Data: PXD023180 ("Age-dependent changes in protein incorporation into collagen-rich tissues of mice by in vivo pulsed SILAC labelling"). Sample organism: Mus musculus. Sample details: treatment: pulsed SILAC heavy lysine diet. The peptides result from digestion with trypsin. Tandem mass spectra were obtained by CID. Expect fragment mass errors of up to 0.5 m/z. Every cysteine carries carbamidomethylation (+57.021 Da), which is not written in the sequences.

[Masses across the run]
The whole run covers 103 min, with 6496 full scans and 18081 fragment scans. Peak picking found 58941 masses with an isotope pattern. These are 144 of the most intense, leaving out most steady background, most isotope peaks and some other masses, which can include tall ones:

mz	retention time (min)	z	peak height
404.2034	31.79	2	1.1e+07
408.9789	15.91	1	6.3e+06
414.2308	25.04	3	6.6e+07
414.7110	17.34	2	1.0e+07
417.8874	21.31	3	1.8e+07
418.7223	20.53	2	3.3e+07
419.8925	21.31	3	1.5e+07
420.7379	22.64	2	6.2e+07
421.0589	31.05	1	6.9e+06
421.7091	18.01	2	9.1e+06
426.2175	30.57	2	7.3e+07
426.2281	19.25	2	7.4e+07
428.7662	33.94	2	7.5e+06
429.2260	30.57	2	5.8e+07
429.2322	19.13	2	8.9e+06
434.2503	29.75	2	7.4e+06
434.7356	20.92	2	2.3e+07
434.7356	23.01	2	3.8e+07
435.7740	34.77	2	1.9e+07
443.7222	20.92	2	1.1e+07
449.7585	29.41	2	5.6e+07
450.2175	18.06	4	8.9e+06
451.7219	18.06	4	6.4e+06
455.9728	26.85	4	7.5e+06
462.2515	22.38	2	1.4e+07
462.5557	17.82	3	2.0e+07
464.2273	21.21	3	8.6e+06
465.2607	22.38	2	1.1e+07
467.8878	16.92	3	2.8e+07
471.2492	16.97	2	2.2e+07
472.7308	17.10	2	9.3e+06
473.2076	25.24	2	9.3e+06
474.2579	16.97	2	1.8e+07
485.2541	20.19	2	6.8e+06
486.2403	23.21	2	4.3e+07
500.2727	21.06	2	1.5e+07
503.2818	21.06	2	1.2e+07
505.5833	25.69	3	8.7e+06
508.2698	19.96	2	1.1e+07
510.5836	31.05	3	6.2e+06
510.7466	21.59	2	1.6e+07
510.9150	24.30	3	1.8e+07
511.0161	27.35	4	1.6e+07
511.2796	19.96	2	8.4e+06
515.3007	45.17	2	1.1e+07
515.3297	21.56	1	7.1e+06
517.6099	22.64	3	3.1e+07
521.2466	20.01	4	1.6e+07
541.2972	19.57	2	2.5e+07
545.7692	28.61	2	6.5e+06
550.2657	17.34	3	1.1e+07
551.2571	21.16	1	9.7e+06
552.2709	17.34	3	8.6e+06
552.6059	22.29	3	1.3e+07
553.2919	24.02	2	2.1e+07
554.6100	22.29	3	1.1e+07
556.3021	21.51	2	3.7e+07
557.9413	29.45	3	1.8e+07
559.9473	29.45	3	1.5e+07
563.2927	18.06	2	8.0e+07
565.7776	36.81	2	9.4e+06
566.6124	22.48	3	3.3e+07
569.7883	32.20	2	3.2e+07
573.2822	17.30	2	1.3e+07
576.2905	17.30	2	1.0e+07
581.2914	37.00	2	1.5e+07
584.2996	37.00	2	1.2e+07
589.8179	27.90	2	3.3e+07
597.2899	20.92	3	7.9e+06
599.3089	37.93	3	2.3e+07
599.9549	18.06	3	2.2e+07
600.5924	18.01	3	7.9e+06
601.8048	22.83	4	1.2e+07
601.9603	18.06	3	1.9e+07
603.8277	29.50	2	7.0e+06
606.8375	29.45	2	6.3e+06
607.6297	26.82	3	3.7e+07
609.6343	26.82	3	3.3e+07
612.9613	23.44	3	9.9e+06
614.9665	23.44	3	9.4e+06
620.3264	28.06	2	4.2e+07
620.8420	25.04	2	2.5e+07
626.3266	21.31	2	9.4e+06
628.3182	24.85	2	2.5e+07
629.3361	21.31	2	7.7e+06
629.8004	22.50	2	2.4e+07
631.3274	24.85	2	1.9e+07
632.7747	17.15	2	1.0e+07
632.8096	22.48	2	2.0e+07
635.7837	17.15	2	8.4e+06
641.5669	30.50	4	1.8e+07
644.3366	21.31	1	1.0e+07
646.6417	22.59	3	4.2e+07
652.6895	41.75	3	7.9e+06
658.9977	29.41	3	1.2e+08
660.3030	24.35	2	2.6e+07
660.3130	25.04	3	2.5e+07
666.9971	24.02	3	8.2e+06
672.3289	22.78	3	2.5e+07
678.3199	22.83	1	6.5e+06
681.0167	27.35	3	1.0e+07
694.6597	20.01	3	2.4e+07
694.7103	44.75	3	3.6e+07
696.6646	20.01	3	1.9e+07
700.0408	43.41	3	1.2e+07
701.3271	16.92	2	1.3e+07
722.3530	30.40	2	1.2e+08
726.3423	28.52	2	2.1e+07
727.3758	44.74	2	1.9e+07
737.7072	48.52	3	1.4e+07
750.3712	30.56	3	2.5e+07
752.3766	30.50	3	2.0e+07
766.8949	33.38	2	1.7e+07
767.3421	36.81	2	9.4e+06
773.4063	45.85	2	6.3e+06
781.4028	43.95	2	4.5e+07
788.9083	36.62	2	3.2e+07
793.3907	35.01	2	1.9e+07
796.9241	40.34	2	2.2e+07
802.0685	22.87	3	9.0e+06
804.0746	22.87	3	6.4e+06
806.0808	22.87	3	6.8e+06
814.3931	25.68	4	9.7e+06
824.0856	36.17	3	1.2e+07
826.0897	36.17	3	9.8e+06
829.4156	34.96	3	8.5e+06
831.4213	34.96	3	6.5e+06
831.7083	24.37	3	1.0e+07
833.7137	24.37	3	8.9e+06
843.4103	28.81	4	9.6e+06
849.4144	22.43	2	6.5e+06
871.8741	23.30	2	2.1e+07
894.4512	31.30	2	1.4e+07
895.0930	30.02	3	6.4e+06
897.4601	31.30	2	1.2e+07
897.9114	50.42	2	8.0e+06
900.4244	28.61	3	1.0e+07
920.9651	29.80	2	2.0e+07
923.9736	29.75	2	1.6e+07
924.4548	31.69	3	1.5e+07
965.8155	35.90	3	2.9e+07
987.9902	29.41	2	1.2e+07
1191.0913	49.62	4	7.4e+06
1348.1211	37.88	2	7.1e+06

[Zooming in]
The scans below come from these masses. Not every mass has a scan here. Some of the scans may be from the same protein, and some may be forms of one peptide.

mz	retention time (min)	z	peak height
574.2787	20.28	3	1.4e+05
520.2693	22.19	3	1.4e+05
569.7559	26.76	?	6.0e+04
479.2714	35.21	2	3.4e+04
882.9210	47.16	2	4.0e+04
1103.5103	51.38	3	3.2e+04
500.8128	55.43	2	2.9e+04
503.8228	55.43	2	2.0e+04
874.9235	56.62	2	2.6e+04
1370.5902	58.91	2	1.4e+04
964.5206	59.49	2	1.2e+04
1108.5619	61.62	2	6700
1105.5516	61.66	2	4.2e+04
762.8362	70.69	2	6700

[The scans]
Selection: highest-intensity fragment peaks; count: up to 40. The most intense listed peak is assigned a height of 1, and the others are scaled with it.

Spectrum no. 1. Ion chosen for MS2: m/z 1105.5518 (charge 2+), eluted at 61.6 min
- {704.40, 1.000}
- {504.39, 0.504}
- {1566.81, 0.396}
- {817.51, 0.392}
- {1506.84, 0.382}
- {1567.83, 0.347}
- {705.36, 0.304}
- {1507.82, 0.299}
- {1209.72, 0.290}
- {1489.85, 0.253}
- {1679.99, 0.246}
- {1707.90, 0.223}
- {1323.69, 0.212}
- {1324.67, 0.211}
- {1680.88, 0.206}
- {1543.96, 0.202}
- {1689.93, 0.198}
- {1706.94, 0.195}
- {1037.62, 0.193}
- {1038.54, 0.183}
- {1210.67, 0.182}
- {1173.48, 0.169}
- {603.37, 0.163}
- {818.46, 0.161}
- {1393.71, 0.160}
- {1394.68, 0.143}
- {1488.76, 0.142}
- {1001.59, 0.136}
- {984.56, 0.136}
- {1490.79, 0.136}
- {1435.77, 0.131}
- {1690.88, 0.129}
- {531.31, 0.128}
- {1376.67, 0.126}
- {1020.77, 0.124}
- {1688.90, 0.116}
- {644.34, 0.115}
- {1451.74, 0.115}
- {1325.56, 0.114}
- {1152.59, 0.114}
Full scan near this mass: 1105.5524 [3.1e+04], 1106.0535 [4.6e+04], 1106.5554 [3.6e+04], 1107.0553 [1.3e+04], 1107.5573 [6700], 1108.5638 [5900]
Annotation:
| m/z | ion |
|---|---|
| 504.39 | y4 |
| 603.37 | y5 |
| 704.40 | y6 |
| 817.51 | y7 |
| 1037.62 | y9 |
| 1152.59 | y10 |
| 1209.72 | y11 |
| 1323.69 | y12 |
| 1451.74 | y13 |
| 1566.81 | y14 |
| 1679.99 | y15 |
| 1020.77 | y18^2 |
| 531.31 | b5 |
| 644.34 | b6 |
| 1001.59 | b9 |
| 1173.48 | b11 |
| 1393.71 | b13 |
| 1506.84 | b14 |
| 1706.94 | b16 |
| 984.56 | b9-17 |
| 1376.67 | b13-17 |
| 1488.76 | b14-18 |
| 1489.85 | b14-17 |
| 1688.90 | b16-18 |
| 1689.93 | b16-17 |
| 705.36 | y6+i |
| 818.46 | y7+i |
| 1210.67 | y11+i |
| 1324.67 | y12+i |
| 1394.68 | b13+i |
| 1490.79 | b14-17+i |
| 1507.82 | b14+i |
| 1567.83 | y14+i |
| 1680.88 | y15+i |
| 1690.88 | b16-17+i |
| 1707.90 | b16+i |
Ranking:
* AVFNVLDQNGDGYITVDELK	99%
Source protein: Calmodulin-4 (Calm4, Q9JM83)

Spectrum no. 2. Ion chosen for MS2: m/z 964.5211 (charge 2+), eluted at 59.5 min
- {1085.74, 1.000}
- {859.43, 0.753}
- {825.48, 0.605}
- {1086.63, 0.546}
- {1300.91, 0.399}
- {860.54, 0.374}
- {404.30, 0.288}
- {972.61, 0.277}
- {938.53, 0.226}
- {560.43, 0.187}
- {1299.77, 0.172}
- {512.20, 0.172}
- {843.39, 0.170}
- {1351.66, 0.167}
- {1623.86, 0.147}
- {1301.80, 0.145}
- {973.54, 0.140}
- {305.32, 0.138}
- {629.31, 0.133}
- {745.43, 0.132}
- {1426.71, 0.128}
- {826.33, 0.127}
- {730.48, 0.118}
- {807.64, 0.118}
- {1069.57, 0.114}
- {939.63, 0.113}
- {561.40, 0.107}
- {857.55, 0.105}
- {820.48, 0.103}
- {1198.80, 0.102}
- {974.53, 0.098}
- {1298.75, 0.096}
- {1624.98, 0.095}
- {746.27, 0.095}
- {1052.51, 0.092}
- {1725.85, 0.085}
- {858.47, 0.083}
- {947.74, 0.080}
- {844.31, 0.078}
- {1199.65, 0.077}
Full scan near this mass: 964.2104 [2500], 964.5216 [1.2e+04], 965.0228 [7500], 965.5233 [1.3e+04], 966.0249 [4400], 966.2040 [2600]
Annotation:
| m/z | ion |
|---|---|
| 305.32 | y3 |
| 404.30 | y4 |
| 560.43 | y6 |
| 745.43 | y8 |
| 859.43 | y9 |
| 972.61 | y10 |
| 1085.74 | y11 |
| 1198.80 | y12 |
| 1299.77 | y13 |
| 629.31 | b6 |
| 730.48 | b7 |
| 843.39 | b8 |
| 1069.57 | b10 |
| 1623.86 | b16 |
| 512.20 | b5-18 |
| 825.48 | b8-18 |
| 938.53 | b9-18 |
| 1351.66 | b13-17 |
| 826.33 | b8-18+i |
| 844.31 | b8+i |
| 860.54 | y9+i |
| 939.63 | b9-18+i |
| 973.54 | y10+i |
| 1086.63 | y11+i |
| 1199.65 | y12+i |
| 1624.98 | b16+i |
Ranking:
* EEVGDVTILINNAGVVTGK	99%
Source protein: Short-chain dehydrogenase/reductase family 16C member 6 (Sdr16c6, Q05A13)

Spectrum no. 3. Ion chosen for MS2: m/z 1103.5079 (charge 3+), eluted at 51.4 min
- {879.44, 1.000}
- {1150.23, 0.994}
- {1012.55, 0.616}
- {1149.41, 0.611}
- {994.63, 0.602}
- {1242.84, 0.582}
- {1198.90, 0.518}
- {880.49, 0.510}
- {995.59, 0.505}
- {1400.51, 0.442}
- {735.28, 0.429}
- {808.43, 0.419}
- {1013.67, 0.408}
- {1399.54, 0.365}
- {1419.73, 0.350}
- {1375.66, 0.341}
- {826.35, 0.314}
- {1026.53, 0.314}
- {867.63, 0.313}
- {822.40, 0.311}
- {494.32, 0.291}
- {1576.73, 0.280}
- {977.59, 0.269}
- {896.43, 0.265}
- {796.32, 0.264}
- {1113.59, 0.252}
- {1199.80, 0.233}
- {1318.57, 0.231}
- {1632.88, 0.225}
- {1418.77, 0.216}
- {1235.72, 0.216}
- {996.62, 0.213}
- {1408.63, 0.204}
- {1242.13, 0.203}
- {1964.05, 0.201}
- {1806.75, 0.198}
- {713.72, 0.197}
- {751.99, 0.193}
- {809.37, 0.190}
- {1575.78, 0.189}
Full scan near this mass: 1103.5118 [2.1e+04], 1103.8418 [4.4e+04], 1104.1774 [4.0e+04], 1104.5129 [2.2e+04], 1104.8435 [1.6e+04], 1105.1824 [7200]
Annotation:
| m/z | ion |
|---|---|
| 735.28 | y9 |
| 822.40 | y10 |
| 879.44 | y11 |
| 1026.53 | y12 |
| 1113.59 | y13 |
| 751.99 | y17^2 |
| 867.63 | y20^2 |
| 1149.41 | y27^2 |
| 1198.90 | y28^2 |
| 1242.13 | y29^2 |
| 1399.54 | y33^2 |
| 826.35 | b11 |
| 1012.55 | b13 |
| 1575.78 | b20 |
| 1632.88 | b21 |
| 1806.75 | b23 |
| 494.32 | b7-18 |
| 896.43 | b12-17 |
| 994.63 | b13-18 |
| 1318.57 | y31-17^2 or y31-18^2 |
| 880.49 | y11+i |
| 1013.67 | b13+i |
Ranking:
* GGGGLGLGSGLSVGGSGFSAGSSQGGM(ox)SFGSGGGSGSSVK	90%
Source protein: Keratin, type II cytoskeletal 5 (Krt5, Q922U2) (or a close relative)

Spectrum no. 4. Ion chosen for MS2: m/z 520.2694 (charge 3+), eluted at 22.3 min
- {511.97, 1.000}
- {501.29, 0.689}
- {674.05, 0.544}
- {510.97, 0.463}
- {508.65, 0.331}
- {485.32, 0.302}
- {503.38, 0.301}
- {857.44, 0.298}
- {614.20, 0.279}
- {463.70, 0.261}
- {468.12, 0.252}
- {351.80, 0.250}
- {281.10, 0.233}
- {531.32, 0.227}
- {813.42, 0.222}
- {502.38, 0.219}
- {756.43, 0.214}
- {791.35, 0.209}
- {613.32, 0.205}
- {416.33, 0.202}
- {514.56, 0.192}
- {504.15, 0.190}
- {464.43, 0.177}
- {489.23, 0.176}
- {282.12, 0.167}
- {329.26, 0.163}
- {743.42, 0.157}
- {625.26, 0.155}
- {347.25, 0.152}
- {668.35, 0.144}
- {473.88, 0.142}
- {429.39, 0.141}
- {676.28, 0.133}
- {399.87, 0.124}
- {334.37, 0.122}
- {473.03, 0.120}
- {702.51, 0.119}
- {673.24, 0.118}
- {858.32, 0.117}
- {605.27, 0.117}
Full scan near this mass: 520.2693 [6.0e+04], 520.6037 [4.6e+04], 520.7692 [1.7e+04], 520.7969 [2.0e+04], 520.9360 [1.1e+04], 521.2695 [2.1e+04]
Annotation:
| m/z | ion |
|---|---|
| 485.32 | y4 |
| 614.20 | y5 |
| 743.42 | y6 |
| 857.44 | y7 |
| 429.39 | y7^2 |
| 473.03 | y8^2 |
| 347.25 | b3 |
| 702.51 | b7 |
| 351.80 | b7^2 |
| 668.35 | b12^2 |
| 329.26 | b3-18 |
| 501.29 | b5-17 |
| 514.56 | p-18^3 |
| 502.38 | b5-17+i |
| 858.32 | y7+i |
Ranking:
* K(+6)VLGNPSNEEM(ox)NAK(+6)	70%
Source protein: Myosin light chain 1/3, skeletal muscle isoform (Myl1, P05977), if the peptide is right

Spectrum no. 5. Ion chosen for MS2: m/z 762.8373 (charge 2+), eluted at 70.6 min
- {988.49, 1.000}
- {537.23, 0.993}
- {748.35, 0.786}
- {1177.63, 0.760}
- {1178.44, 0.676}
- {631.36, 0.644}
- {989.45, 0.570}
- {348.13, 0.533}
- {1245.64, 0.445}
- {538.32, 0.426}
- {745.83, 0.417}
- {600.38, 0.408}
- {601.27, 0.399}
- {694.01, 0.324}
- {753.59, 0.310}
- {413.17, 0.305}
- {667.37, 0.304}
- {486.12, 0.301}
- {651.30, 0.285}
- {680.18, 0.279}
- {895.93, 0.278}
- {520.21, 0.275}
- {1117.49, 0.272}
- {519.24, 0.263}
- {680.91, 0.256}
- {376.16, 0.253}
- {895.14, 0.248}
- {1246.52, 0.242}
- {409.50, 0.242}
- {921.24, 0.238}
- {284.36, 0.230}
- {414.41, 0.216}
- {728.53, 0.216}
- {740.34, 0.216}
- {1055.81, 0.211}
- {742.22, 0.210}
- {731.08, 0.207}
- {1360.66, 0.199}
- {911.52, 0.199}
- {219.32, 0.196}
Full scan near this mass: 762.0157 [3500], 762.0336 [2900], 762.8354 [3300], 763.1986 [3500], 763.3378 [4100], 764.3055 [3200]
Annotation:
| m/z | ion |
|---|---|
| 537.23 | y4 |
| 1177.63 | y9 |
| 219.32 | b2 |
| 348.13 | b3 |
| 631.36 | b5 |
| 988.49 | b8 |
| 1245.64 | b10 |
| 519.24 | y4-18 |
| 520.21 | y4-17 |
| 748.35 | y6-17 |
| 753.59 | p-18^2 |
| 538.32 | y4+i |
| 989.45 | b8+i |
| 1178.44 | y9+i |
| 1246.52 | b10+i |
Ranking:
* AFEPWEDIQENF	99%
Source protein: C->U-editing enzyme APOBEC-2 (Apobec2, Q9WV35)

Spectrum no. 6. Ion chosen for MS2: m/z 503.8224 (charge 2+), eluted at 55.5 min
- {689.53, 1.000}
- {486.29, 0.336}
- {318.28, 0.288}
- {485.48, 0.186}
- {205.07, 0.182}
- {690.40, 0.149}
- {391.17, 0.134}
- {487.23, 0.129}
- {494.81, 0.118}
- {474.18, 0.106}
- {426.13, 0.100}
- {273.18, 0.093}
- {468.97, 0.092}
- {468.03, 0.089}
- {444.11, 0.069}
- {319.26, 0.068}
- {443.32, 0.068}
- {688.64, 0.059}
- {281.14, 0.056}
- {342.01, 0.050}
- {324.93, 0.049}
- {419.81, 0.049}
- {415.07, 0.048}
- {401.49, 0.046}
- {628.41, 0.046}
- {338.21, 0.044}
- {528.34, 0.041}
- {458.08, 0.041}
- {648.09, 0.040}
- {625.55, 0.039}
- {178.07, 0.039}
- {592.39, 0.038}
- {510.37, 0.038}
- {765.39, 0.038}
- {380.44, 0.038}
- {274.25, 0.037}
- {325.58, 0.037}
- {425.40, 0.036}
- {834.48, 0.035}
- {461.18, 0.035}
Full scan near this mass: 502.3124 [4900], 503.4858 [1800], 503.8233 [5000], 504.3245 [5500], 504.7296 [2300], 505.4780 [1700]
Annotation:
| m/z | ion |
|---|---|
| 380.44 | y3 |
| 592.39 | y5 |
| 689.53 | y6 |
| 205.07 | b2 |
| 318.28 | b3 |
| 415.07 | b4 |
| 528.34 | b5 |
| 510.37 | b5-18 |
| 494.81 | p-18^2 |
| 690.40 | y6+i |
Ranking:
* FGLPIVNLK(+6)	98%
Source protein: Collagen alpha-1(XV) chain (Col15a1, O35206)

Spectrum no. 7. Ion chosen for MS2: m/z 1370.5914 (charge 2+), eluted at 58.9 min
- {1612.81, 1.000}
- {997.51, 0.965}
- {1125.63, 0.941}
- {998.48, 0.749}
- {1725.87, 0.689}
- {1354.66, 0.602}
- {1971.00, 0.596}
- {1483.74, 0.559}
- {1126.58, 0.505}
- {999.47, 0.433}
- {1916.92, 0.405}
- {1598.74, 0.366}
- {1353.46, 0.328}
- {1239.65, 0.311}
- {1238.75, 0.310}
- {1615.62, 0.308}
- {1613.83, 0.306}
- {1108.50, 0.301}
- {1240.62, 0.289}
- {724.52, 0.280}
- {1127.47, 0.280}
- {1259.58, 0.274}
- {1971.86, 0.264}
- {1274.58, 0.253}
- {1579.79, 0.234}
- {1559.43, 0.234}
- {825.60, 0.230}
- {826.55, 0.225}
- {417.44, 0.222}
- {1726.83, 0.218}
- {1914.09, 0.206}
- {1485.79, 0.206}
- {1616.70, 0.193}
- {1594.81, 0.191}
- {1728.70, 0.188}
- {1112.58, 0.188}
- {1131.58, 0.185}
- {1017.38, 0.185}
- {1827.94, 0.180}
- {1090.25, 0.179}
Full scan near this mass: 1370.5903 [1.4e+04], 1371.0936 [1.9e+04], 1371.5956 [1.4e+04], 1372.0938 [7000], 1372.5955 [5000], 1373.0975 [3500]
Annotation:
| m/z | ion |
|---|---|
| 417.44 | y3 |
| 724.52 | y6 |
| 825.60 | y7 |
| 997.51 | y9 |
| 1125.63 | y10 |
| 1238.75 | y11 |
| 1353.46 | y12 |
| 1615.62 | b14 |
| 1594.81 | y14-17 |
| 1112.58 | b10-17 |
| 1725.87 | b15-18 |
| 998.48 | y9+i |
| 1126.58 | y10+i |
| 1616.70 | b14+i |
Ranking:
* AYEEDYGSTLEEDIQGDTSGYLER	90%
Source protein: Annexin A8 (Anxa8, O35640)

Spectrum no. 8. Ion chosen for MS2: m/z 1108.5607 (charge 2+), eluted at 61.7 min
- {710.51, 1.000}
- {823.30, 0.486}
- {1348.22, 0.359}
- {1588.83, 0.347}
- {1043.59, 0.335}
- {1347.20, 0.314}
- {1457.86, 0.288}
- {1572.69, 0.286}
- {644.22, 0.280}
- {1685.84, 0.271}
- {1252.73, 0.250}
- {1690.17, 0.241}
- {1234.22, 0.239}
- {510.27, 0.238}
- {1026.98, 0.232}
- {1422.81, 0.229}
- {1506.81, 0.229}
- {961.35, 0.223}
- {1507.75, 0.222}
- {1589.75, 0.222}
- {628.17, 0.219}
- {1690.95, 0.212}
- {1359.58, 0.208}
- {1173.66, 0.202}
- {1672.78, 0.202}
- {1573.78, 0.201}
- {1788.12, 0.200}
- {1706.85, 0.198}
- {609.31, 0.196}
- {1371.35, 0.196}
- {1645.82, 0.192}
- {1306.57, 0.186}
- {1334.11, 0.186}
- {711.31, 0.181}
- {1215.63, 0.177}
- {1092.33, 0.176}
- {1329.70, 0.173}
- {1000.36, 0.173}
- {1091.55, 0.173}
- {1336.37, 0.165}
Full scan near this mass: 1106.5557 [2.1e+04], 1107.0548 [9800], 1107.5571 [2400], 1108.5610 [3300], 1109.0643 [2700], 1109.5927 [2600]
Relative to scan 1, the neutral mass is about 6.02 Da heavier. Recurring here: that scan's b6, b11, b14 and b16. Shifted by that mass: that scan's y4 to 510.27, y5 to 609.31, y6 to 710.51, y7 to 823.30, y9 to 1043.59.
Annotation:
| m/z | ion |
|---|---|
| 510.27 | y4 |
| 609.31 | y5 |
| 710.51 | y6 |
| 823.30 | y7 |
| 1043.59 | y9 |
| 1215.63 | y11 |
| 1329.70 | y12 |
| 1457.86 | y13 |
| 1572.69 | y14 |
| 1685.84 | y15 |
| 644.22 | b6 |
| 1173.66 | b11 |
| 1506.81 | b14 |
| 1706.85 | b16 |
| 1507.75 | b14+i |
| 1573.78 | y14+i |
Ranking:
* AVFNVLDQNGDGYITVDELK(+6)	99%
Source protein: Calmodulin-4 (Calm4, Q9JM83)

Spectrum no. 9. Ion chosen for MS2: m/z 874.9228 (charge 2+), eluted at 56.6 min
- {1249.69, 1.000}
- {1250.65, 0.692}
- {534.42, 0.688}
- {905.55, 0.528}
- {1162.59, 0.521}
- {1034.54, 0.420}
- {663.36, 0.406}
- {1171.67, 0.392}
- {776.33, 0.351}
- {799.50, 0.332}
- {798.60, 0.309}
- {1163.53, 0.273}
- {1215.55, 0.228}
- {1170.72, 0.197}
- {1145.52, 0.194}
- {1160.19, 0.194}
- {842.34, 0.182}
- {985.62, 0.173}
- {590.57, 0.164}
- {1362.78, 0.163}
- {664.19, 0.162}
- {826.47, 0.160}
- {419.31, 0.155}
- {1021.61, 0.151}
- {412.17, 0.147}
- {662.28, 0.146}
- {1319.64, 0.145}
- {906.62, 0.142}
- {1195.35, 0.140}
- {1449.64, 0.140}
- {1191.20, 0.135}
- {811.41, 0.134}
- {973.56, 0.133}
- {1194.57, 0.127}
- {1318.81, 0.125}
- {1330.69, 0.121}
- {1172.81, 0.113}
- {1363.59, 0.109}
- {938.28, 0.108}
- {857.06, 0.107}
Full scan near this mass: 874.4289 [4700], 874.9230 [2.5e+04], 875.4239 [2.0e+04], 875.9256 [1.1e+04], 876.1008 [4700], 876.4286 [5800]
Annotation:
| m/z | ion |
|---|---|
| 419.31 | y3 |
| 534.42 | y4 |
| 663.36 | y5 |
| 776.33 | y6 |
| 905.55 | y7 |
| 1034.54 | y8 |
| 1162.59 | y9 |
| 1249.69 | y10 |
| 1362.78 | y11 |
| 1449.64 | y12 |
| 973.56 | b9 |
| 1215.55 | b11 |
| 1330.69 | b12 |
| 1145.52 | y9-17 |
| 826.47 | b8-18 |
| 664.19 | y5+i |
| 906.62 | y7+i |
| 1163.53 | y9+i |
| 1250.65 | y10+i |
| 1363.59 | y11+i |
Ranking:
* LGESLSQEELEDMIR	99%
Source protein: Calmodulin-4 (Calm4, Q9JM83)

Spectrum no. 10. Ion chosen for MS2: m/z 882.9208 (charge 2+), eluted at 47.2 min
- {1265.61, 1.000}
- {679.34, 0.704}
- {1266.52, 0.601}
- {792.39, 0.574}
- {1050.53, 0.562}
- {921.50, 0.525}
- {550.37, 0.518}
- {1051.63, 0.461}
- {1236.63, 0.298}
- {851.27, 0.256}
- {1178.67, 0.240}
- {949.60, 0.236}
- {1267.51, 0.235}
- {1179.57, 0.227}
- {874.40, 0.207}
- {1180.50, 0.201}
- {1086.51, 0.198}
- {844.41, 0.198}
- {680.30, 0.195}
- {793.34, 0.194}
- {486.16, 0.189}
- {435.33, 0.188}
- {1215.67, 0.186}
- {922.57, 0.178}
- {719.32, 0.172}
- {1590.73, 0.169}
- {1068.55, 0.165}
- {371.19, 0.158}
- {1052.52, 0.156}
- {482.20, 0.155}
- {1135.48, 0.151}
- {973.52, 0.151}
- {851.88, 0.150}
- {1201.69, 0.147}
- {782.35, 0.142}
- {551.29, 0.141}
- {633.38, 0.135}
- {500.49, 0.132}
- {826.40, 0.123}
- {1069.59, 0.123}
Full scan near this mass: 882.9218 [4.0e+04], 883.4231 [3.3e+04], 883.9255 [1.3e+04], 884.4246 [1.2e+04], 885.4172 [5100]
Compared with scan 9, the neutral mass is about 16.00 Da heavier. The peaks in common include scan 9's b9 and b11. Moved by the same mass: scan 9's y3 to 435.33, y4 to 550.37, y5 to 679.34, y6 to 792.39, y7 to 921.50.
Annotation:
| m/z | ion |
|---|---|
| 435.33 | y3 |
| 550.37 | y4 |
| 679.34 | y5 |
| 792.39 | y6 |
| 921.50 | y7 |
| 1050.53 | y8 |
| 1178.67 | y9 |
| 1265.61 | y10 |
| 633.38 | y10^2 |
| 500.49 | b5 |
| 844.41 | b8 |
| 973.52 | b9 |
| 1086.51 | b10 |
| 1215.67 | b11 |
| 1590.73 | b14 |
| 482.20 | b5-18 |
| 1068.55 | b10-18 |
| 826.40 | b8-18 or y14^2 |
| 551.29 | y4+i |
| 680.30 | y5+i |
| 793.34 | y6+i |
| 922.57 | y7+i |
| 1051.63 | y8+i |
| 1266.52 | y10+i |
Ranking:
* LGESLSQEELEDM(ox)IR	99%
Source protein: Calmodulin-4 (Calm4, Q9JM83)

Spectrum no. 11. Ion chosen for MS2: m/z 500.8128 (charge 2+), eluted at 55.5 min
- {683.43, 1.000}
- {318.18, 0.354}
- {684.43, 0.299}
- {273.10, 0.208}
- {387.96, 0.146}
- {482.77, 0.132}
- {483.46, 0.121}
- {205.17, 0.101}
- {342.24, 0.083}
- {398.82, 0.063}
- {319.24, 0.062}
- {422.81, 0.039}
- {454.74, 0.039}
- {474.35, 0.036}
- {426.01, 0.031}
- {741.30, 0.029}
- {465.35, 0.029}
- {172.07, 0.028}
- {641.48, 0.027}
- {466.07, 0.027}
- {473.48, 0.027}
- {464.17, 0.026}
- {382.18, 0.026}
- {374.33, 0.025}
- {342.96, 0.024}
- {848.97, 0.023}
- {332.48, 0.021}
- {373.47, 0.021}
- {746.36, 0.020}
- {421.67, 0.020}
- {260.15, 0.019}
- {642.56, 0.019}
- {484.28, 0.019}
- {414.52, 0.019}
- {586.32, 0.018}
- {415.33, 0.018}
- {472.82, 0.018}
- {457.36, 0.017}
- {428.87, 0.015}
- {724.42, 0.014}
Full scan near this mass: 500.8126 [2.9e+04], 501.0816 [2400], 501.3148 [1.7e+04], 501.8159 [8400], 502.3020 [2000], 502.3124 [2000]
Relative to scan 6, this peptide measures about 6.02 Da lighter. Shared peaks include scan 6's b2 and b3. Shifted by that mass: that scan's y3 to 374.33, y6 to 683.43.
Annotation:
| m/z | ion |
|---|---|
| 374.33 | y3 |
| 473.48 | y4 |
| 683.43 | y6 |
| 342.24 | y6^2 |
| 398.82 | y7^2 |
| 205.17 | b2 |
| 318.18 | b3 |
| 741.30 | b7 |
| 684.43 | y6+i |
Ranking:
* FGLPIVNLK	99%
Source protein: Collagen alpha-1(XV) chain (Col15a1, O35206)

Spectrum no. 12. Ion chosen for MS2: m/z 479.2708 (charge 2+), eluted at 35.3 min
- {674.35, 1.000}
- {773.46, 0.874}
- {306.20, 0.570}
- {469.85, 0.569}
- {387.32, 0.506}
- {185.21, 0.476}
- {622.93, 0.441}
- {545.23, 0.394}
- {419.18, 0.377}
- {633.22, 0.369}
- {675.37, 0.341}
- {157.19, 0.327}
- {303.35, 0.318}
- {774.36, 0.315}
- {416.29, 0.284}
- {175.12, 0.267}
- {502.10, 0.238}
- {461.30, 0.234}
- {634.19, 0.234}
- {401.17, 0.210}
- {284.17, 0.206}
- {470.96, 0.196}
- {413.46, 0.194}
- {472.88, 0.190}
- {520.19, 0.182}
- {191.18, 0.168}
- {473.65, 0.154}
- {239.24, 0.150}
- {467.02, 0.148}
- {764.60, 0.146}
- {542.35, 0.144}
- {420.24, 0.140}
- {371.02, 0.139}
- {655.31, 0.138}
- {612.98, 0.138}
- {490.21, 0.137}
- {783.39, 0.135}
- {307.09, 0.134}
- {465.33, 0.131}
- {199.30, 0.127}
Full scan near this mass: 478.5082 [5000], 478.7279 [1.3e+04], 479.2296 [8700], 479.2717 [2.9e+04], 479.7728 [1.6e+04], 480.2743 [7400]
Annotation:
| m/z | ion |
|---|---|
| 175.12 | y1 |
| 303.35 | y2 |
| 416.29 | y3 |
| 545.23 | y4 |
| 674.35 | y5 |
| 773.46 | y6 |
| 387.32 | y6^2 |
| 185.21 | b2 |
| 284.17 | b3 |
| 413.46 | b4 |
| 542.35 | b5 |
| 655.31 | b6 |
| 783.39 | b7 |
| 157.19 | a2 |
| 675.37 | y5+i |
| 774.36 | y6+i |
Ranking:
* ALVEELQR	99%
Source protein: Isoform 5 of Dystonin (Dst, Q91ZU6-5)

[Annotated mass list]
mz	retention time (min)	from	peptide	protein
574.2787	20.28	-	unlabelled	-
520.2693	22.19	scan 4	K(+6)VLGNPSNEEM(ox)NAK(+6) (uncertain)	Myl1, if the peptide is right
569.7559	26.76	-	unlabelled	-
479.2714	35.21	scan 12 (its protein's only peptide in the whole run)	ALVEELQR	Dst (rests on one peptide)
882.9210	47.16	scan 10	LGESLSQEELEDM(ox)IR	Calm4
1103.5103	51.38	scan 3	GGGGLGLGSGLSVGGSGFSAGSSQGGM(ox)SFGSGGGSGSSVK	Krt5 (or a close relative)
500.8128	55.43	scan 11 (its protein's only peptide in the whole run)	FGLPIVNLK	Col15a1 (rests on one peptide)
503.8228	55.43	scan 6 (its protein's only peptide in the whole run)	FGLPIVNLK(+6)	Col15a1 (rests on one peptide)
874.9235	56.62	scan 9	LGESLSQEELEDMIR	Calm4
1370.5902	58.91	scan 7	AYEEDYGSTLEEDIQGDTSGYLER	Anxa8
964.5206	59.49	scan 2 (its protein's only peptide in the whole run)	EEVGDVTILINNAGVVTGK	Sdr16c6 (rests on one peptide)
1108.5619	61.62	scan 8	AVFNVLDQNGDGYITVDELK(+6)	Calm4
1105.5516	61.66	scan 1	AVFNVLDQNGDGYITVDELK	Calm4
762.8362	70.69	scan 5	AFEPWEDIQENF	Apobec2

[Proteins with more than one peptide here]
- Scans 1, 8, 9 and 10: 2 peptides of Calmodulin-4 (Calm4, Q9JM83). These scans cover residues 87-106 and 112-126 of its 148 residues.